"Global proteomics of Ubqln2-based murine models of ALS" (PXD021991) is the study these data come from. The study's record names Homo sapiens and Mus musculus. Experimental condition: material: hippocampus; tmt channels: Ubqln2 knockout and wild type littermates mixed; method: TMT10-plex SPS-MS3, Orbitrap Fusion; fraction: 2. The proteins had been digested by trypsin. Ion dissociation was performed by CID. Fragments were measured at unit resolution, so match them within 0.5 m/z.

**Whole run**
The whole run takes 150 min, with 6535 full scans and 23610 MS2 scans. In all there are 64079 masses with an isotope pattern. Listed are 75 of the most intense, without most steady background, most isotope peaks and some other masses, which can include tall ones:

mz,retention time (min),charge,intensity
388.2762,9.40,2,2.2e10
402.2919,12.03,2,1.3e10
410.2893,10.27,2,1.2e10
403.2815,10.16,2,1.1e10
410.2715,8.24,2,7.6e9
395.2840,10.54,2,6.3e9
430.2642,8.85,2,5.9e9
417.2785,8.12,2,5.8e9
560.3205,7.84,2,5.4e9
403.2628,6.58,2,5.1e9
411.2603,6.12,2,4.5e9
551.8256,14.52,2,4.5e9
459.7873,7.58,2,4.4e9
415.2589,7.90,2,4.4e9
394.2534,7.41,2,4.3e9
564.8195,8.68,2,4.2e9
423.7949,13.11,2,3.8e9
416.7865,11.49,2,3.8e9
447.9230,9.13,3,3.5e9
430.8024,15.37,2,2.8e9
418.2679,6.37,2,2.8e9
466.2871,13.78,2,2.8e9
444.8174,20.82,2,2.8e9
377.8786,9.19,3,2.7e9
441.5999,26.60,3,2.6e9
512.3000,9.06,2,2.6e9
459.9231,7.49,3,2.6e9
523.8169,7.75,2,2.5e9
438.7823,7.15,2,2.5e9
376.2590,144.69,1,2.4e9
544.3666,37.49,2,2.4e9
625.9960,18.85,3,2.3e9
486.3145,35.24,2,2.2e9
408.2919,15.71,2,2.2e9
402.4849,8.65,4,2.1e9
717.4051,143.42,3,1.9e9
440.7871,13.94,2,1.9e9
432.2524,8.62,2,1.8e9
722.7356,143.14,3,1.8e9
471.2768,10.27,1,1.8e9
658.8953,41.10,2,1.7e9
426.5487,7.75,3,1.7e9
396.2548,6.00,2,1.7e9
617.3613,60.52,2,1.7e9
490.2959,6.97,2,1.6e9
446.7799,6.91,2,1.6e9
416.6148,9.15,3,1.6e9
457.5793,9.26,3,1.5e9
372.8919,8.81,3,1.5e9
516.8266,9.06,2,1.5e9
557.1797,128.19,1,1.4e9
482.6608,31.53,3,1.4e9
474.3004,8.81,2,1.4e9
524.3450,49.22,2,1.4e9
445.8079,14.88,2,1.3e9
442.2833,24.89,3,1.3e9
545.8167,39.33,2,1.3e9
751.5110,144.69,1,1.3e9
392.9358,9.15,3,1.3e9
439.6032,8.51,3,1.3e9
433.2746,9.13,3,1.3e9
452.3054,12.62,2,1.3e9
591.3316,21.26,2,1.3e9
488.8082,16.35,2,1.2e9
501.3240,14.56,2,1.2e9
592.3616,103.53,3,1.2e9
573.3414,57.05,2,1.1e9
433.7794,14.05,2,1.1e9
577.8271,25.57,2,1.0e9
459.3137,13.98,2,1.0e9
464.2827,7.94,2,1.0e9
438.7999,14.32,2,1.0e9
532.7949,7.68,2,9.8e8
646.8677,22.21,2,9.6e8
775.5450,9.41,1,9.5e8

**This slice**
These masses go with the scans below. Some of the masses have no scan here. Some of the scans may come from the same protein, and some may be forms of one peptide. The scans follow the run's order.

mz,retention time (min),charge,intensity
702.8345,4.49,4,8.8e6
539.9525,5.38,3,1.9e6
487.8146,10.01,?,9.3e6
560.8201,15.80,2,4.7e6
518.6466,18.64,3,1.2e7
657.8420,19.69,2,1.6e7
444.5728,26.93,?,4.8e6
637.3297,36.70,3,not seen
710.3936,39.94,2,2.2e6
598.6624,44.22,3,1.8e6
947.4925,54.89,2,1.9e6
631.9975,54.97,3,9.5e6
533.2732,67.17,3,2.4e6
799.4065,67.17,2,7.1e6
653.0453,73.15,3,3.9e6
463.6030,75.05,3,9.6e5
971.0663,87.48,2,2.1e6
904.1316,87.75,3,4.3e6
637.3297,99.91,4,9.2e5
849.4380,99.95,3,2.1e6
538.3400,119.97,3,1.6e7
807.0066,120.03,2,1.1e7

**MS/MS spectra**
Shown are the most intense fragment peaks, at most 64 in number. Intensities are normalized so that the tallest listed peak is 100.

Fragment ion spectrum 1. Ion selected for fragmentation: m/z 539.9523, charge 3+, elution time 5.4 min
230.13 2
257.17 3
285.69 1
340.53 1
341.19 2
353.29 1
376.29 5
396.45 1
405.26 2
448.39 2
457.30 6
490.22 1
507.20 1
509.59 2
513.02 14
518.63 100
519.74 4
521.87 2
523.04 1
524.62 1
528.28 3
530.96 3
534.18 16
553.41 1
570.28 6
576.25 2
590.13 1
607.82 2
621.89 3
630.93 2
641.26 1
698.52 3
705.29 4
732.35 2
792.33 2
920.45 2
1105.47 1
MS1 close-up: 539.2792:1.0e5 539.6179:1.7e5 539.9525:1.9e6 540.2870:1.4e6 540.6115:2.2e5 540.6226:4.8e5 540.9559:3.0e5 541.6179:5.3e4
Annotation:
* 376.29 = y1 +K(+229.16)
* 257.17 = y2 2+ +H
* 570.28 = y3 +G
* 698.52 = y4 +Q
* 457.30 = y6 2+ +SQ
* 705.29 = b4
* 792.33 = b5 +S
* 1105.47 = b8 +QQG
* 621.89 = b9 2+ +H
* 513.02 = y7-H2O 2+ or y2
* 534.18 = parent-H2O 3+
Proposed sequence: (+229.16)-AM(+15.99)QESQQGHK(+229.16) (99%)
From: SH3 and multiple ankyrin repeat domains protein 2 (Shank2, Q80Z38)

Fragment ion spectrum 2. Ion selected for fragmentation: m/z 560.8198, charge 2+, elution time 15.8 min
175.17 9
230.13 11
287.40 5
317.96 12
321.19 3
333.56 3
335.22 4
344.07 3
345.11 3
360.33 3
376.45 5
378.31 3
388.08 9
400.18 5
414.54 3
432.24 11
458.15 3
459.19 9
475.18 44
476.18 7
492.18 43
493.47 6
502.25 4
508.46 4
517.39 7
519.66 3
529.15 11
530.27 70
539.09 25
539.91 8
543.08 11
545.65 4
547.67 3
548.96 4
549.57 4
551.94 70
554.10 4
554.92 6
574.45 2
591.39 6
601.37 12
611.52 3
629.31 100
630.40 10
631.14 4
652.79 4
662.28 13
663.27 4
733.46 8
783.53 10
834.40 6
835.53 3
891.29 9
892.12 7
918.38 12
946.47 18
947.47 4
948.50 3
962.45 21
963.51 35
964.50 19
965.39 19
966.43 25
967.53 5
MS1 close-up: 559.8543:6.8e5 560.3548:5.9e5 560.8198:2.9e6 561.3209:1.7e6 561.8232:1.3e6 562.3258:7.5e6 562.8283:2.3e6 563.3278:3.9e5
Annotation:
* 175.17 = y1 +R
* 492.18 = y4 +PGY
* 591.39 = y5 +V
* 662.28 = y6 +A
* 733.46 = y7 +A
* 834.40 = y8 +T
* 388.08 = b2 +(+229.16)-GT
* 459.19 = b3 +A
* 530.27 = b4 +A
* 629.31 = b5 +V
* 783.53 = b7 +PG
* 946.47 = b8 +Y
* 321.19 = y2-NH3
* 475.18 = y4-NH3
* 360.33 = a2
* 502.25 = a4
* 601.37 = a5
* 551.94 = parent-H2O 2+
* 476.18 = y4-NH3 isotope
* 630.40 = b5 isotope
* 663.27 = y6 isotope
* 835.53 = y8 isotope
* 947.47 = b8 isotope
Proposed sequence: (+229.16)-GTAAVPGYR (99%)
From: KH domain-containing, RNA-binding, signal transduction-associated protein 2 (Khdrbs2, Q9WU01)

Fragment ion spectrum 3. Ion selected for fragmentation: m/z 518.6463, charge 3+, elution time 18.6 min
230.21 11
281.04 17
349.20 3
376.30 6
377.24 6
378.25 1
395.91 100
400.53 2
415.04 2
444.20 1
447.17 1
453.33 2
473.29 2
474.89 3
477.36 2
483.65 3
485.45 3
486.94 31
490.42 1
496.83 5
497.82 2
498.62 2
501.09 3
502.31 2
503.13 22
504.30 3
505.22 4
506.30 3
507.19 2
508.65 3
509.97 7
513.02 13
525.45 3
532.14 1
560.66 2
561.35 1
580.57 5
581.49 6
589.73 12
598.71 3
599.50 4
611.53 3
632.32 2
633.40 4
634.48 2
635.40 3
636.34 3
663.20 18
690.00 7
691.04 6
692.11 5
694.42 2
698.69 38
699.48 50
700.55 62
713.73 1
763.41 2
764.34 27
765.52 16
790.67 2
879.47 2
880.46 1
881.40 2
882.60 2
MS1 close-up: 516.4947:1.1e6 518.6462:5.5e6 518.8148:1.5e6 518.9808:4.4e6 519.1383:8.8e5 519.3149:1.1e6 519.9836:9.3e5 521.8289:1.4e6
Annotation:
* 376.30 = y1 +K(+229.16)
* 395.91 = y3 2+ +GK(+229.16)
* 453.33 = y4 2+ +D
* 496.83 = y5 2+ +S
* 525.45 = y6 2+ +G
* 377.24 = b1 +(+229.16)-F
* 505.22 = b2 +Q
* 764.34 = b5 +GSD
* 349.20 = a1
* 589.73 = b7 2+ or y7 2+
* 513.02 = parent-H2O 3+
* 378.25 = b1 isotope
* 765.52 = b5 isotope
Proposed sequence: (+229.16)-FQGSDGK(+229.16)K(+229.16) (98%)
From: KH domain-containing, RNA-binding, signal transduction-associated protein 2 (Khdrbs2, Q9WU01)

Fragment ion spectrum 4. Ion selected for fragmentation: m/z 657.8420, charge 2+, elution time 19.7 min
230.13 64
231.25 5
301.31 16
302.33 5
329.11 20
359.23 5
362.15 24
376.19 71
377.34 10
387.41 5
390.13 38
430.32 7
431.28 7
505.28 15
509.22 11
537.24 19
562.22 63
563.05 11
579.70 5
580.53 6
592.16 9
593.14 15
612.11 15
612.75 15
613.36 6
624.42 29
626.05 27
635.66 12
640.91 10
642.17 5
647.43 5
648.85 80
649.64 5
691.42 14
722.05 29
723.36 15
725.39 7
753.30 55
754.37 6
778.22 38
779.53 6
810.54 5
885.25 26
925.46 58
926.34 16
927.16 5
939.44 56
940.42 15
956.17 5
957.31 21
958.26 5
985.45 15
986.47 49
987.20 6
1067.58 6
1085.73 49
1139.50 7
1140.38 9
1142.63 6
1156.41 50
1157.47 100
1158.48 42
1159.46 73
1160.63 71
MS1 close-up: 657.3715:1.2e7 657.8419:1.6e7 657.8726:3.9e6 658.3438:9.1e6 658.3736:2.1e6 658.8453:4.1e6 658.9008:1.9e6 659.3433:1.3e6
Annotation:
* 376.19 = y1 +K(+229.16)
* 505.28 = y2 +E
* 562.22 = y3 +G
* 691.42 = y4 +E
* 778.22 = y5 +S
* 925.46 = y6 +F
* 390.13 = b1 +(+229.16)-C(+57.02)
* 537.24 = b2 +F
* 624.42 = b3 +S
* 753.30 = b4 +E
* 939.44 = b6 +GE
* 359.23 = y1-NH3
* 362.15 = a1
* 509.22 = a2
* 725.39 = a4
* 648.85 = parent-H2O 2+
* 377.34 = y1 isotope
* 563.05 = y3 isotope
* 754.37 = b4 isotope
* 926.34 = y6 isotope
* 940.42 = b6 isotope
Proposed sequence: (+229.16)-C(+57.02)FSEGEK(+229.16) (99%)
From: Ubiquitin carboxyl-terminal hydrolase 32 (Usp32, F8VPZ3)

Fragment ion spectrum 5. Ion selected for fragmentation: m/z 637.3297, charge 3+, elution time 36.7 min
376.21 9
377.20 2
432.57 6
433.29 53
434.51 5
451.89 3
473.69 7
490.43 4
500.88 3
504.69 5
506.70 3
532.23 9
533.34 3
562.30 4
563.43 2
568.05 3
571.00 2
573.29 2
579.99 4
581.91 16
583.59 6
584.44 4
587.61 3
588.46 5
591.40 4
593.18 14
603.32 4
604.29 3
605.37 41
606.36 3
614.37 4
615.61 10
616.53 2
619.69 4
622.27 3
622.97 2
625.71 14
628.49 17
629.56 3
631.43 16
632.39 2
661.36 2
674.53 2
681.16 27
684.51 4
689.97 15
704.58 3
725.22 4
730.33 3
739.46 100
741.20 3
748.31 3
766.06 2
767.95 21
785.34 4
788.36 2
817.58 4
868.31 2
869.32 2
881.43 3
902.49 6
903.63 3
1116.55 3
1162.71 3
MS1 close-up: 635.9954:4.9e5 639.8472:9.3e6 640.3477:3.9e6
Annotation:
* 376.21 = y1 +K(+229.16)
* 433.29 = y2 +G
* 532.23 = y3 +V
* 661.36 = y4 +E
* 562.30 = b3 +(+229.16)-GQM(+15.99)
* 788.36 = b5 +PE
* 902.49 = b6 +N
* 581.91 = b8 2+ +PY
* 625.71 = b9 2+ +S
* 689.97 = b10 2+ +E
* 739.46 = b11 2+ +V
* 767.95 = b12 2+ +G
* 377.20 = y1 isotope
* 533.34 = y3 isotope
* 903.63 = b6 isotope
Proposed sequence: (+229.16)-GQM(+15.99)PENPYSEVGK(+229.16) (99%)
From: SH3 and multiple ankyrin repeat domains protein 2 (Shank2, Q80Z38)

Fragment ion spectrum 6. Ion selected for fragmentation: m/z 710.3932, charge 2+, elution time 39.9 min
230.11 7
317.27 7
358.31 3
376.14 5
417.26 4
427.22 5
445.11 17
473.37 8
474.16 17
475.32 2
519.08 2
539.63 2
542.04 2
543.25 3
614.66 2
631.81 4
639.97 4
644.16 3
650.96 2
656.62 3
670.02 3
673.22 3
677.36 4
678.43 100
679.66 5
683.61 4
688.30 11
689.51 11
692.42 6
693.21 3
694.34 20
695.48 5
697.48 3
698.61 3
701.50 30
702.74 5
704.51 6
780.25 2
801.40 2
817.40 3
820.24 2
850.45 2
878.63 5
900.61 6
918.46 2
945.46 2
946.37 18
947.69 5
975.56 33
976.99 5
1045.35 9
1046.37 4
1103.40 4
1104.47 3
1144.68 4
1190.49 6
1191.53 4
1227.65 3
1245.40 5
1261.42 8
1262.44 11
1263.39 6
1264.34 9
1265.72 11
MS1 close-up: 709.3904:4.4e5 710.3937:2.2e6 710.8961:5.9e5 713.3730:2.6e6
Annotation:
* 474.16 = y4
* 975.56 = y8
* 1103.40 = y9 +Q
* 317.27 = b1 +(+229.16)-S
* 445.11 = b2 +Q
* 817.40 = b5 +PFQ
* 946.37 = b6 +E
* 1045.35 = b7 +V
* 1144.68 = b8 +V
* 427.22 = b2-H2O
* 1227.65 = b9-H2O
* 417.26 = a2
* 701.50 = parent-H2O 2+
* 475.32 = y4 isotope
* 1046.37 = b7 isotope
* 1104.47 = y9 isotope
Proposed sequence: (+229.16)-SQPFQEVVTR (99%)
From: FYVE, RhoGEF and PH domain-containing protein 2 (Fgd2, Q8BY35)

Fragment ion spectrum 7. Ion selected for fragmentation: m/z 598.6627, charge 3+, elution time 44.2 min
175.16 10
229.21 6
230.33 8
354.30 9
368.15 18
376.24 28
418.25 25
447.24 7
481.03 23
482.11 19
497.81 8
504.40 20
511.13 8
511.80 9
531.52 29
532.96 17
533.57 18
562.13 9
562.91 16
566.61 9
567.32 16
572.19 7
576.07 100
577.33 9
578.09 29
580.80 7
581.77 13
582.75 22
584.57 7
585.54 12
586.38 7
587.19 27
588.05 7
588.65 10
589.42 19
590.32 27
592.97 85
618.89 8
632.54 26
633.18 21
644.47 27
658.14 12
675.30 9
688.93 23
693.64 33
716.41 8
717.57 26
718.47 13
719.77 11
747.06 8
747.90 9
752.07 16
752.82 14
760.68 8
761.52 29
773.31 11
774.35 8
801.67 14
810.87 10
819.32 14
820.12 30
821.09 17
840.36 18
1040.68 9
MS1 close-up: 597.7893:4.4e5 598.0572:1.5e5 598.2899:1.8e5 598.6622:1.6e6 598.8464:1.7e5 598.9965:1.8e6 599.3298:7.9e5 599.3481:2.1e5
Annotation:
* 175.16 = y1 +R
* 418.25 = y4 +GSV
* 531.52 = y5 +L
* 644.47 = y6 +L
* 773.31 = y7 +E
* 447.24 = b6 2+
* 511.13 = b7 2+ +Q
* 576.07 = b8 2+ +E
* 632.54 = b9 2+ +L
* 688.93 = b10 2+ +L
* 810.87 = b13 2+ +GSV
* 589.42 = b3-NH3
* 752.07 = b12-H2O 2+
* 801.67 = b13-H2O 2+
* 717.57 = b11 2+ or b4-H2O
* 592.97 = parent-H2O 3+
Proposed sequence: (+229.16)-GRYEASQELLGSVR (99%)
From: Rootletin (Crocc, Q8CJ40)

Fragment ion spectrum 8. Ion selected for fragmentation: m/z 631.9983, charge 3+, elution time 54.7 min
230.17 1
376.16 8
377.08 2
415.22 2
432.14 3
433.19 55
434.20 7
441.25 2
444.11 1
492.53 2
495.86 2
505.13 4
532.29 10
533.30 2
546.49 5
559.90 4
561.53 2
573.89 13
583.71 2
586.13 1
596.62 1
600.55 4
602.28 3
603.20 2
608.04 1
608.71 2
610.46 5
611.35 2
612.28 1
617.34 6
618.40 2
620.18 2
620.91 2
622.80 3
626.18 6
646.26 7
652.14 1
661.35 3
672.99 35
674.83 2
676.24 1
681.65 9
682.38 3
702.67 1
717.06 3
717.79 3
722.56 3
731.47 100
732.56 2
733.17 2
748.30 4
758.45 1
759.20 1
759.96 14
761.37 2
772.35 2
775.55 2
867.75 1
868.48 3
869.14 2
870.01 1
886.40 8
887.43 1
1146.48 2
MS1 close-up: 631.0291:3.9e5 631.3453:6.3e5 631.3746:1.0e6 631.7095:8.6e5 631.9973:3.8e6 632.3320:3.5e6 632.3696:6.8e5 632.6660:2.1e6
Against scan 5, the neutral mass is about 15.99 Da lighter. Recurring here: scan 5's y1, y2, y3 and y4. Shifted by that mass, divided by the ion's charge: that scan's b6 to 886.40, b8 2+ to 573.89, b10 2+ to 681.65, b11 2+ to 731.47, b12 2+ to 759.96.
Annotation:
* 376.16 = y1 +K(+229.16)
* 433.19 = y2 +G
* 532.29 = y3 +V
* 661.35 = y4 +E
* 748.30 = y5 +S
* 886.40 = b6
* 1146.48 = b8 +PY
* 573.89 = b8 2+
* 681.65 = b10 2+ +SE
* 731.47 = b11 2+ +V
* 759.96 = b12 2+ +G
* 672.99 = b10-H2O 2+
* 377.08 = y1 isotope
* 434.20 = y2 isotope
* 533.30 = y3 isotope
* 887.43 = b6 isotope
Proposed sequence: (+229.16)-GQMPENPYSEVGK(+229.16) (99%)
From: SH3 and multiple ankyrin repeat domains protein 2 (Shank2, Q80Z38)

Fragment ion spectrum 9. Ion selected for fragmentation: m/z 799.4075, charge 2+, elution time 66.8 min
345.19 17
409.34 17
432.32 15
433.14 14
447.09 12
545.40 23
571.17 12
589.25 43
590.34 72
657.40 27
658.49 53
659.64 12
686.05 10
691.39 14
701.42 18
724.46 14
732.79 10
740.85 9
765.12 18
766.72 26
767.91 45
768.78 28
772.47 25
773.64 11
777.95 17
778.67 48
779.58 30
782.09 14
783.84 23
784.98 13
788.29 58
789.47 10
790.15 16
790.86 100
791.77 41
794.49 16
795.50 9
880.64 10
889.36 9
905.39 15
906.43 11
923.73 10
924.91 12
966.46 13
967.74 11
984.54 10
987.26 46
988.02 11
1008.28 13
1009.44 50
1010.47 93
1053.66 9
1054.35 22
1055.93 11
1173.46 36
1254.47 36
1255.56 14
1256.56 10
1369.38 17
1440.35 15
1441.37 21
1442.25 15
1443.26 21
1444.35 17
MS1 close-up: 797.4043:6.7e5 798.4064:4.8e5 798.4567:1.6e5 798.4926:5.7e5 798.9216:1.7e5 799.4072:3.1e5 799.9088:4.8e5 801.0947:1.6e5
Annotation:
* 589.25 = y5
* 966.46 = y8 +TFE
* 1053.66 = y9 +S
* 345.19 = b1 +(+229.16)-D
* 432.32 = b2 +S
* 545.40 = b3 +L
* 1009.44 = b7
* 571.17 = y5-H2O
Proposed sequence: (+229.16)-DSLSTFEYPGPR (99%)
From: SH3 and multiple ankyrin repeat domains protein 2 (Shank2, Q80Z38)

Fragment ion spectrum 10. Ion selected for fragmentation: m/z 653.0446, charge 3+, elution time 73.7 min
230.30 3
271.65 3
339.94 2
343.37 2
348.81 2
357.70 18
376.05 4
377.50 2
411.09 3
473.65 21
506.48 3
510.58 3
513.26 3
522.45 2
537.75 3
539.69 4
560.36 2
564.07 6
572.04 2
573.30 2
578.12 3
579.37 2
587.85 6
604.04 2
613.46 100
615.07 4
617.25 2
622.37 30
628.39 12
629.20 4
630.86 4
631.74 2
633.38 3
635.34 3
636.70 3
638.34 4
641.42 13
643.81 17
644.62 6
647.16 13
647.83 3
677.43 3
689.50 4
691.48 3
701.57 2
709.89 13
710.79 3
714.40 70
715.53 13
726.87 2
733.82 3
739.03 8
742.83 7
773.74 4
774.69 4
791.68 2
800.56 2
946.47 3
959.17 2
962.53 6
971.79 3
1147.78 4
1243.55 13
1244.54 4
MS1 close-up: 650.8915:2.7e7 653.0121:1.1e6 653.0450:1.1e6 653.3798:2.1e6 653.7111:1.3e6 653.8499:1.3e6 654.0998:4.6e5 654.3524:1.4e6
Annotation:
* 560.36 = y3 +SPK(+229.16)
* 714.40 = y5 +PG
* 357.70 = y5 2+
* 506.48 = y8 2+ +PTV
* 946.47 = b7
* 473.65 = b7 2+
* 522.45 = b8 2+ +P
* 1243.55 = b10 +TV
* 622.37 = b10 2+
* 742.83 = b13 2+ +PGS
* 613.46 = b10-H2O 2+
* 647.16 = parent-H2O 3+
* 1244.54 = b10 isotope
Proposed sequence: (+229.16)-QGIAVM(+15.99)TPTVPGSPK(+229.16) (99%)
From: SH3 and multiple ankyrin repeat domains protein 2 (Shank2, Q80Z38)

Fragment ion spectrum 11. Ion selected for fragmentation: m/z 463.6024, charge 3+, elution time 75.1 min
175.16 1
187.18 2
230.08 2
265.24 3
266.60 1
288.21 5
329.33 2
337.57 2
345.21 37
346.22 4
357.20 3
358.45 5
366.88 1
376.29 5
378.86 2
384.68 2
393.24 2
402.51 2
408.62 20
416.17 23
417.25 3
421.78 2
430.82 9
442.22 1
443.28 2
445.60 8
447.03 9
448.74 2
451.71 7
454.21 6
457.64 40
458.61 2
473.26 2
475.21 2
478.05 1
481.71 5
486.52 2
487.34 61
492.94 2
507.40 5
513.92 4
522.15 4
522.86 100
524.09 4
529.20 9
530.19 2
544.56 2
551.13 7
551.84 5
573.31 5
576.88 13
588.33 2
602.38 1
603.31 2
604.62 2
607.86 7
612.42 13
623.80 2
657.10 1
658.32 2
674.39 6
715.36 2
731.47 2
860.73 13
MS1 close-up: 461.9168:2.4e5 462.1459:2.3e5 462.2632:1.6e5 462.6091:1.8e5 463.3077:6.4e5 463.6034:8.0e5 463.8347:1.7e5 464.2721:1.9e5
Annotation:
* 288.21 = y2 +LR
* 345.21 = y3 +G
* 416.17 = y4 +A
* 529.20 = y5 +L
* 265.24 = y5 2+
* 658.32 = y6 +E
* 715.36 = y7 +G
* 408.62 = y8 2+ +T
* 573.31 = b3 +(+229.16)-ETL
* 674.39 = b4 +T
* 430.82 = b6 2+ +GE
* 487.34 = b7 2+ +L
* 522.86 = b8 2+ +A
* 607.86 = b10 2+ +GL
* 357.20 = b5-H2O 2+
* 457.64 = parent-H2O 3+
* 417.25 = y4 isotope
* 530.19 = y5 isotope
Proposed sequence: (+229.16)-ETLTGELAGLR (99%)
From: Rootletin (Crocc, Q8CJ40)

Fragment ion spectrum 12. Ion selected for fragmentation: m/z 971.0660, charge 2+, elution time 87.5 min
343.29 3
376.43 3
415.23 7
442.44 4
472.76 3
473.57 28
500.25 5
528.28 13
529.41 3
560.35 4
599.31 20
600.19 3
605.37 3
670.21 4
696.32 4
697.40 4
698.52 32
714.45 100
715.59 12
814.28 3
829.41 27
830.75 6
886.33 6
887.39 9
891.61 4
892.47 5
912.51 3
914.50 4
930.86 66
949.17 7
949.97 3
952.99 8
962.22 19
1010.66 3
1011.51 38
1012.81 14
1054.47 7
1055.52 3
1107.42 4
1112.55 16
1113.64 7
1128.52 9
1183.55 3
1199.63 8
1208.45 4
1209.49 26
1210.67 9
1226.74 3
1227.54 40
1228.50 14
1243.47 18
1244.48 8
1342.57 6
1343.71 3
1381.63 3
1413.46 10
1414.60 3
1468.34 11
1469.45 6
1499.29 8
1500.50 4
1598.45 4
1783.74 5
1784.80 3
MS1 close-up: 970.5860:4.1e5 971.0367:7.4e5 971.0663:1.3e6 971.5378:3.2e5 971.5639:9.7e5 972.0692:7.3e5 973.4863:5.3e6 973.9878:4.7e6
Compared with scan 10, the neutral mass is about 15.99 Da lighter. Shared peaks include scan 10's y3 and y5. Shifted by that mass: that scan's b10 to 1227.54.
Annotation:
* 376.43 = y1 +K(+229.16)
* 560.35 = y3 +SP
* 714.45 = y5 +PG
* 914.50 = y7 +TV
* 1011.51 = y8 +P
* 1112.55 = y9 +T
* 1243.47 = y10 +M
* 1342.57 = y11 +V
* 1413.46 = y12 +A
* 415.23 = b2 +(+229.16)-QG
* 528.28 = b3 +I
* 599.31 = b4 +A
* 698.52 = b5 +V
* 829.41 = b6 +M
* 1128.52 = b9 +TPT
* 1227.54 = b10 +V
* 1381.63 = b12 +PG
* 696.32 = y5-H2O
* 912.51 = b7-H2O
* 1010.66 = b8-NH3
* 1209.49 = b10-H2O
* 500.25 = a3
* 1199.63 = a10
* 962.22 = parent-H2O 2+
* 529.41 = b3 isotope
* 715.59 = y5 isotope
* 1113.64 = y9 isotope
* 1228.50 = b10 isotope
* 1244.48 = y10 isotope
* 1343.71 = y11 isotope
* 1414.60 = y12 isotope
Proposed sequence: (+229.16)-QGIAVMTPTVPGSPK(+229.16) (99%)
From: SH3 and multiple ankyrin repeat domains protein 2 (Shank2, Q80Z38)

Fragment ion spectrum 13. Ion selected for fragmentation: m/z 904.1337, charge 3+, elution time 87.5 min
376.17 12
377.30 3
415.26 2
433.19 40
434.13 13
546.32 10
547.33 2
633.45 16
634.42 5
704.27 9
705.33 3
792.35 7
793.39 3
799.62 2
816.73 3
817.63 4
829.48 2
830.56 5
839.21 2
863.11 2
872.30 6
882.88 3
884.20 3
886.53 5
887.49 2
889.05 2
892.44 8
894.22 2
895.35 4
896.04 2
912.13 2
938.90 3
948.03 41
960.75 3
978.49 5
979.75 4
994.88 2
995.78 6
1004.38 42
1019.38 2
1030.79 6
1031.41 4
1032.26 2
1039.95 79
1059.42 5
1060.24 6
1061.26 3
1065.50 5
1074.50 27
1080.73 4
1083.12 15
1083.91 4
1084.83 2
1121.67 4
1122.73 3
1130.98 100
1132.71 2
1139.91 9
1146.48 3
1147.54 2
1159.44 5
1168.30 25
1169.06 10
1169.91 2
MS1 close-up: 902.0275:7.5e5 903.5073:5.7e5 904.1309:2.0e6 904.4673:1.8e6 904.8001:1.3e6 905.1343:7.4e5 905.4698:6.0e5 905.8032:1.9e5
Annotation:
* 376.17 = y1 +K(+229.16)
* 433.19 = y2 +G
* 546.32 = y3 +L
* 633.45 = y4 +S
* 704.27 = y5 +A
* 882.88 = y16 2+
* 792.35 = b6
* 1059.42 = b9 +PGL
* 1146.48 = b10 +S
* 1004.38 = b19 2+
* 1039.95 = b20 2+ +A
* 1083.12 = b21 2+ +S
* 1139.91 = b22 2+ +L
* 1168.30 = b23 2+ +G
* 1130.98 = b22-H2O 2+
* 377.30 = y1 isotope
* 434.13 = y2 isotope
* 547.33 = y3 isotope
* 634.42 = y4 isotope
* 705.33 = y5 isotope
* 793.39 = b6 isotope
* 1147.54 = b10 isotope
Proposed sequence: (+229.16)-TSGSDDPGLSSSTDSAQALASLGK(+229.16) (90%)
From: EH domain-binding protein 1 (Ehbp1, Q69ZW3)

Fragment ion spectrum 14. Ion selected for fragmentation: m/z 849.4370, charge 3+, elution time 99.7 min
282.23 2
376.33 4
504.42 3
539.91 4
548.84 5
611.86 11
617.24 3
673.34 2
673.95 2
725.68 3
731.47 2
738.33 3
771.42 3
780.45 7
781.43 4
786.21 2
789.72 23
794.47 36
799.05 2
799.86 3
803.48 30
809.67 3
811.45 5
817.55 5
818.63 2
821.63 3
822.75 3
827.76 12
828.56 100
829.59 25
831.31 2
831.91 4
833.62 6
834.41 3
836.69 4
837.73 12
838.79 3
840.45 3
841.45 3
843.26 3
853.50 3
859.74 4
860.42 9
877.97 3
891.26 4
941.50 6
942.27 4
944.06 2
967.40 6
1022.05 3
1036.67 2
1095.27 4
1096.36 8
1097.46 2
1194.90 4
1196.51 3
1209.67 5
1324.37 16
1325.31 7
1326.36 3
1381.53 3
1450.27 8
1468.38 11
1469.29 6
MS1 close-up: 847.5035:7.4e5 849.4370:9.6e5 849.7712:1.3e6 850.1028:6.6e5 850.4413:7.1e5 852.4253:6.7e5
Annotation:
* 376.33 = y1 +K(+229.16)
* 504.42 = y2 +Q
* 617.24 = y3 +L
* 731.47 = y4 +N
* 828.56 = y5 +P
* 941.50 = y6 +L
* 611.86 = y9 2+ +GSH
* 738.33 = b4
* 853.50 = b5 +D
* 967.40 = b6 +N
* 1096.36 = b7 +E
* 1209.67 = b8 +I
* 1324.37 = b9 +D
* 1381.53 = b10 +G
* 1468.38 = b11 +S
* 803.48 = b12 2+ +H
* 1022.05 = b16 2+
* 811.45 = y5-NH3
* 794.47 = b12-H2O 2+
* 829.59 = y5 isotope
* 1097.46 = b7 isotope
* 1325.31 = b9 isotope
* 1469.29 = b11 isotope
Proposed sequence: (+229.16)-ETFMDNEIDGSHLPNLQK(+229.16) (99%)
From: SH3 and multiple ankyrin repeat domains protein 2 (Shank2, Q80Z38)

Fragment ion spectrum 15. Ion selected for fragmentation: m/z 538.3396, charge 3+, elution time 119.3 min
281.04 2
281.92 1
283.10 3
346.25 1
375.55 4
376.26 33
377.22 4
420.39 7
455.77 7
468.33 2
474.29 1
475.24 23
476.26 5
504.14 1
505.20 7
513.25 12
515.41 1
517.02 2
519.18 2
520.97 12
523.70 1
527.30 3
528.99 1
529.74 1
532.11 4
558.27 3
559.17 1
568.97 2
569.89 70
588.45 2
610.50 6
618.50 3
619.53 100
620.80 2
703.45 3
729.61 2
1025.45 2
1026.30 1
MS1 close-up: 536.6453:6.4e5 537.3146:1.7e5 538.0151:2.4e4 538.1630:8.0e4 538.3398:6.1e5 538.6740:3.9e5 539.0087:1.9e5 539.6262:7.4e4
Annotation:
* 376.26 = y1 +K(+229.16)
* 475.24 = y2 +V
* 588.45 = y3 +L
* 703.45 = y4 +D
* 558.27 = b4
* 420.39 = b7 2+ +PAL
* 455.77 = b8 2+ +A
* 1025.45 = b9 +D
* 513.25 = b9 2+
* 569.89 = b10 2+ +L
* 619.53 = b11 2+ +V
* 610.50 = b11-H2O 2+
* 377.22 = y1 isotope
* 476.26 = y2 isotope
* 559.17 = b4 isotope
* 1026.30 = b9 isotope
Proposed sequence: (+229.16)-AASVPALADLVK(+229.16) (90%)
From: SH3 and multiple ankyrin repeat domains protein 2 (Shank2, Q80Z38)

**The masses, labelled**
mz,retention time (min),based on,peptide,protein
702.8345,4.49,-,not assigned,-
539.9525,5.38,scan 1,(+229.16)-AM(+15.99)QESQQGHK(+229.16),Shank2
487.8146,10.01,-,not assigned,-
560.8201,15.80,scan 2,(+229.16)-GTAAVPGYR,Khdrbs2
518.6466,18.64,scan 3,(+229.16)-FQGSDGK(+229.16)K(+229.16),Khdrbs2
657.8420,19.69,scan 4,(+229.16)-C(+57.02)FSEGEK(+229.16),Usp32
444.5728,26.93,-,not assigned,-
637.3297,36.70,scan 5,(+229.16)-GQM(+15.99)PENPYSEVGK(+229.16),Shank2
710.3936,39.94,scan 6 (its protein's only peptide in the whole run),(+229.16)-SQPFQEVVTR,Fgd2 (rests on one peptide)
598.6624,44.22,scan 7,(+229.16)-GRYEASQELLGSVR,Crocc
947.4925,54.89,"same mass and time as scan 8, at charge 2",(+229.16)-GQMPENPYSEVGK(+229.16),Shank2
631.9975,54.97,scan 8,(+229.16)-GQMPENPYSEVGK(+229.16),Shank2
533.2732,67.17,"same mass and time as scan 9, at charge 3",(+229.16)-DSLSTFEYPGPR,Shank2
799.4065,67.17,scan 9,(+229.16)-DSLSTFEYPGPR,Shank2
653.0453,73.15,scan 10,(+229.16)-QGIAVM(+15.99)TPTVPGSPK(+229.16),Shank2
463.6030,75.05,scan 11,(+229.16)-ETLTGELAGLR,Crocc
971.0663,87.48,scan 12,(+229.16)-QGIAVMTPTVPGSPK(+229.16),Shank2
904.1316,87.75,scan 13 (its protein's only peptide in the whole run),(+229.16)-TSGSDDPGLSSSTDSAQALASLGK(+229.16),Ehbp1 (rests on one peptide)
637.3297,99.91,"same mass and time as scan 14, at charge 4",(+229.16)-ETFMDNEIDGSHLPNLQK(+229.16),Shank2
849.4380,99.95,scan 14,(+229.16)-ETFMDNEIDGSHLPNLQK(+229.16),Shank2
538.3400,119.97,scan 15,(+229.16)-AASVPALADLVK(+229.16),Shank2
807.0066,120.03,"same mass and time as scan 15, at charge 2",(+229.16)-AASVPALADLVK(+229.16),Shank2

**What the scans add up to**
- Scans 1, 5, 8, 9, 10, 12, 14 and 15: 6 peptides of SH3 and multiple ankyrin repeat domains protein 2 (Shank2, Q80Z38). These scans cover residues 129-140, 444-458, 608-620, 851-860, 1053-1064 and 1432-1449 of its 1476 residues.
- Scans 2 and 3: 2 peptides of KH domain-containing, RNA-binding, signal transduction-associated protein 2 (Khdrbs2, Q9WU01). These scans cover residues 35-42 and 249-257 of its 349 residues.
- Scans 7 and 11: 2 peptides of Rootletin (Crocc, Q8CJ40). These scans cover residues 541-554 and 943-953 of its 2009 residues.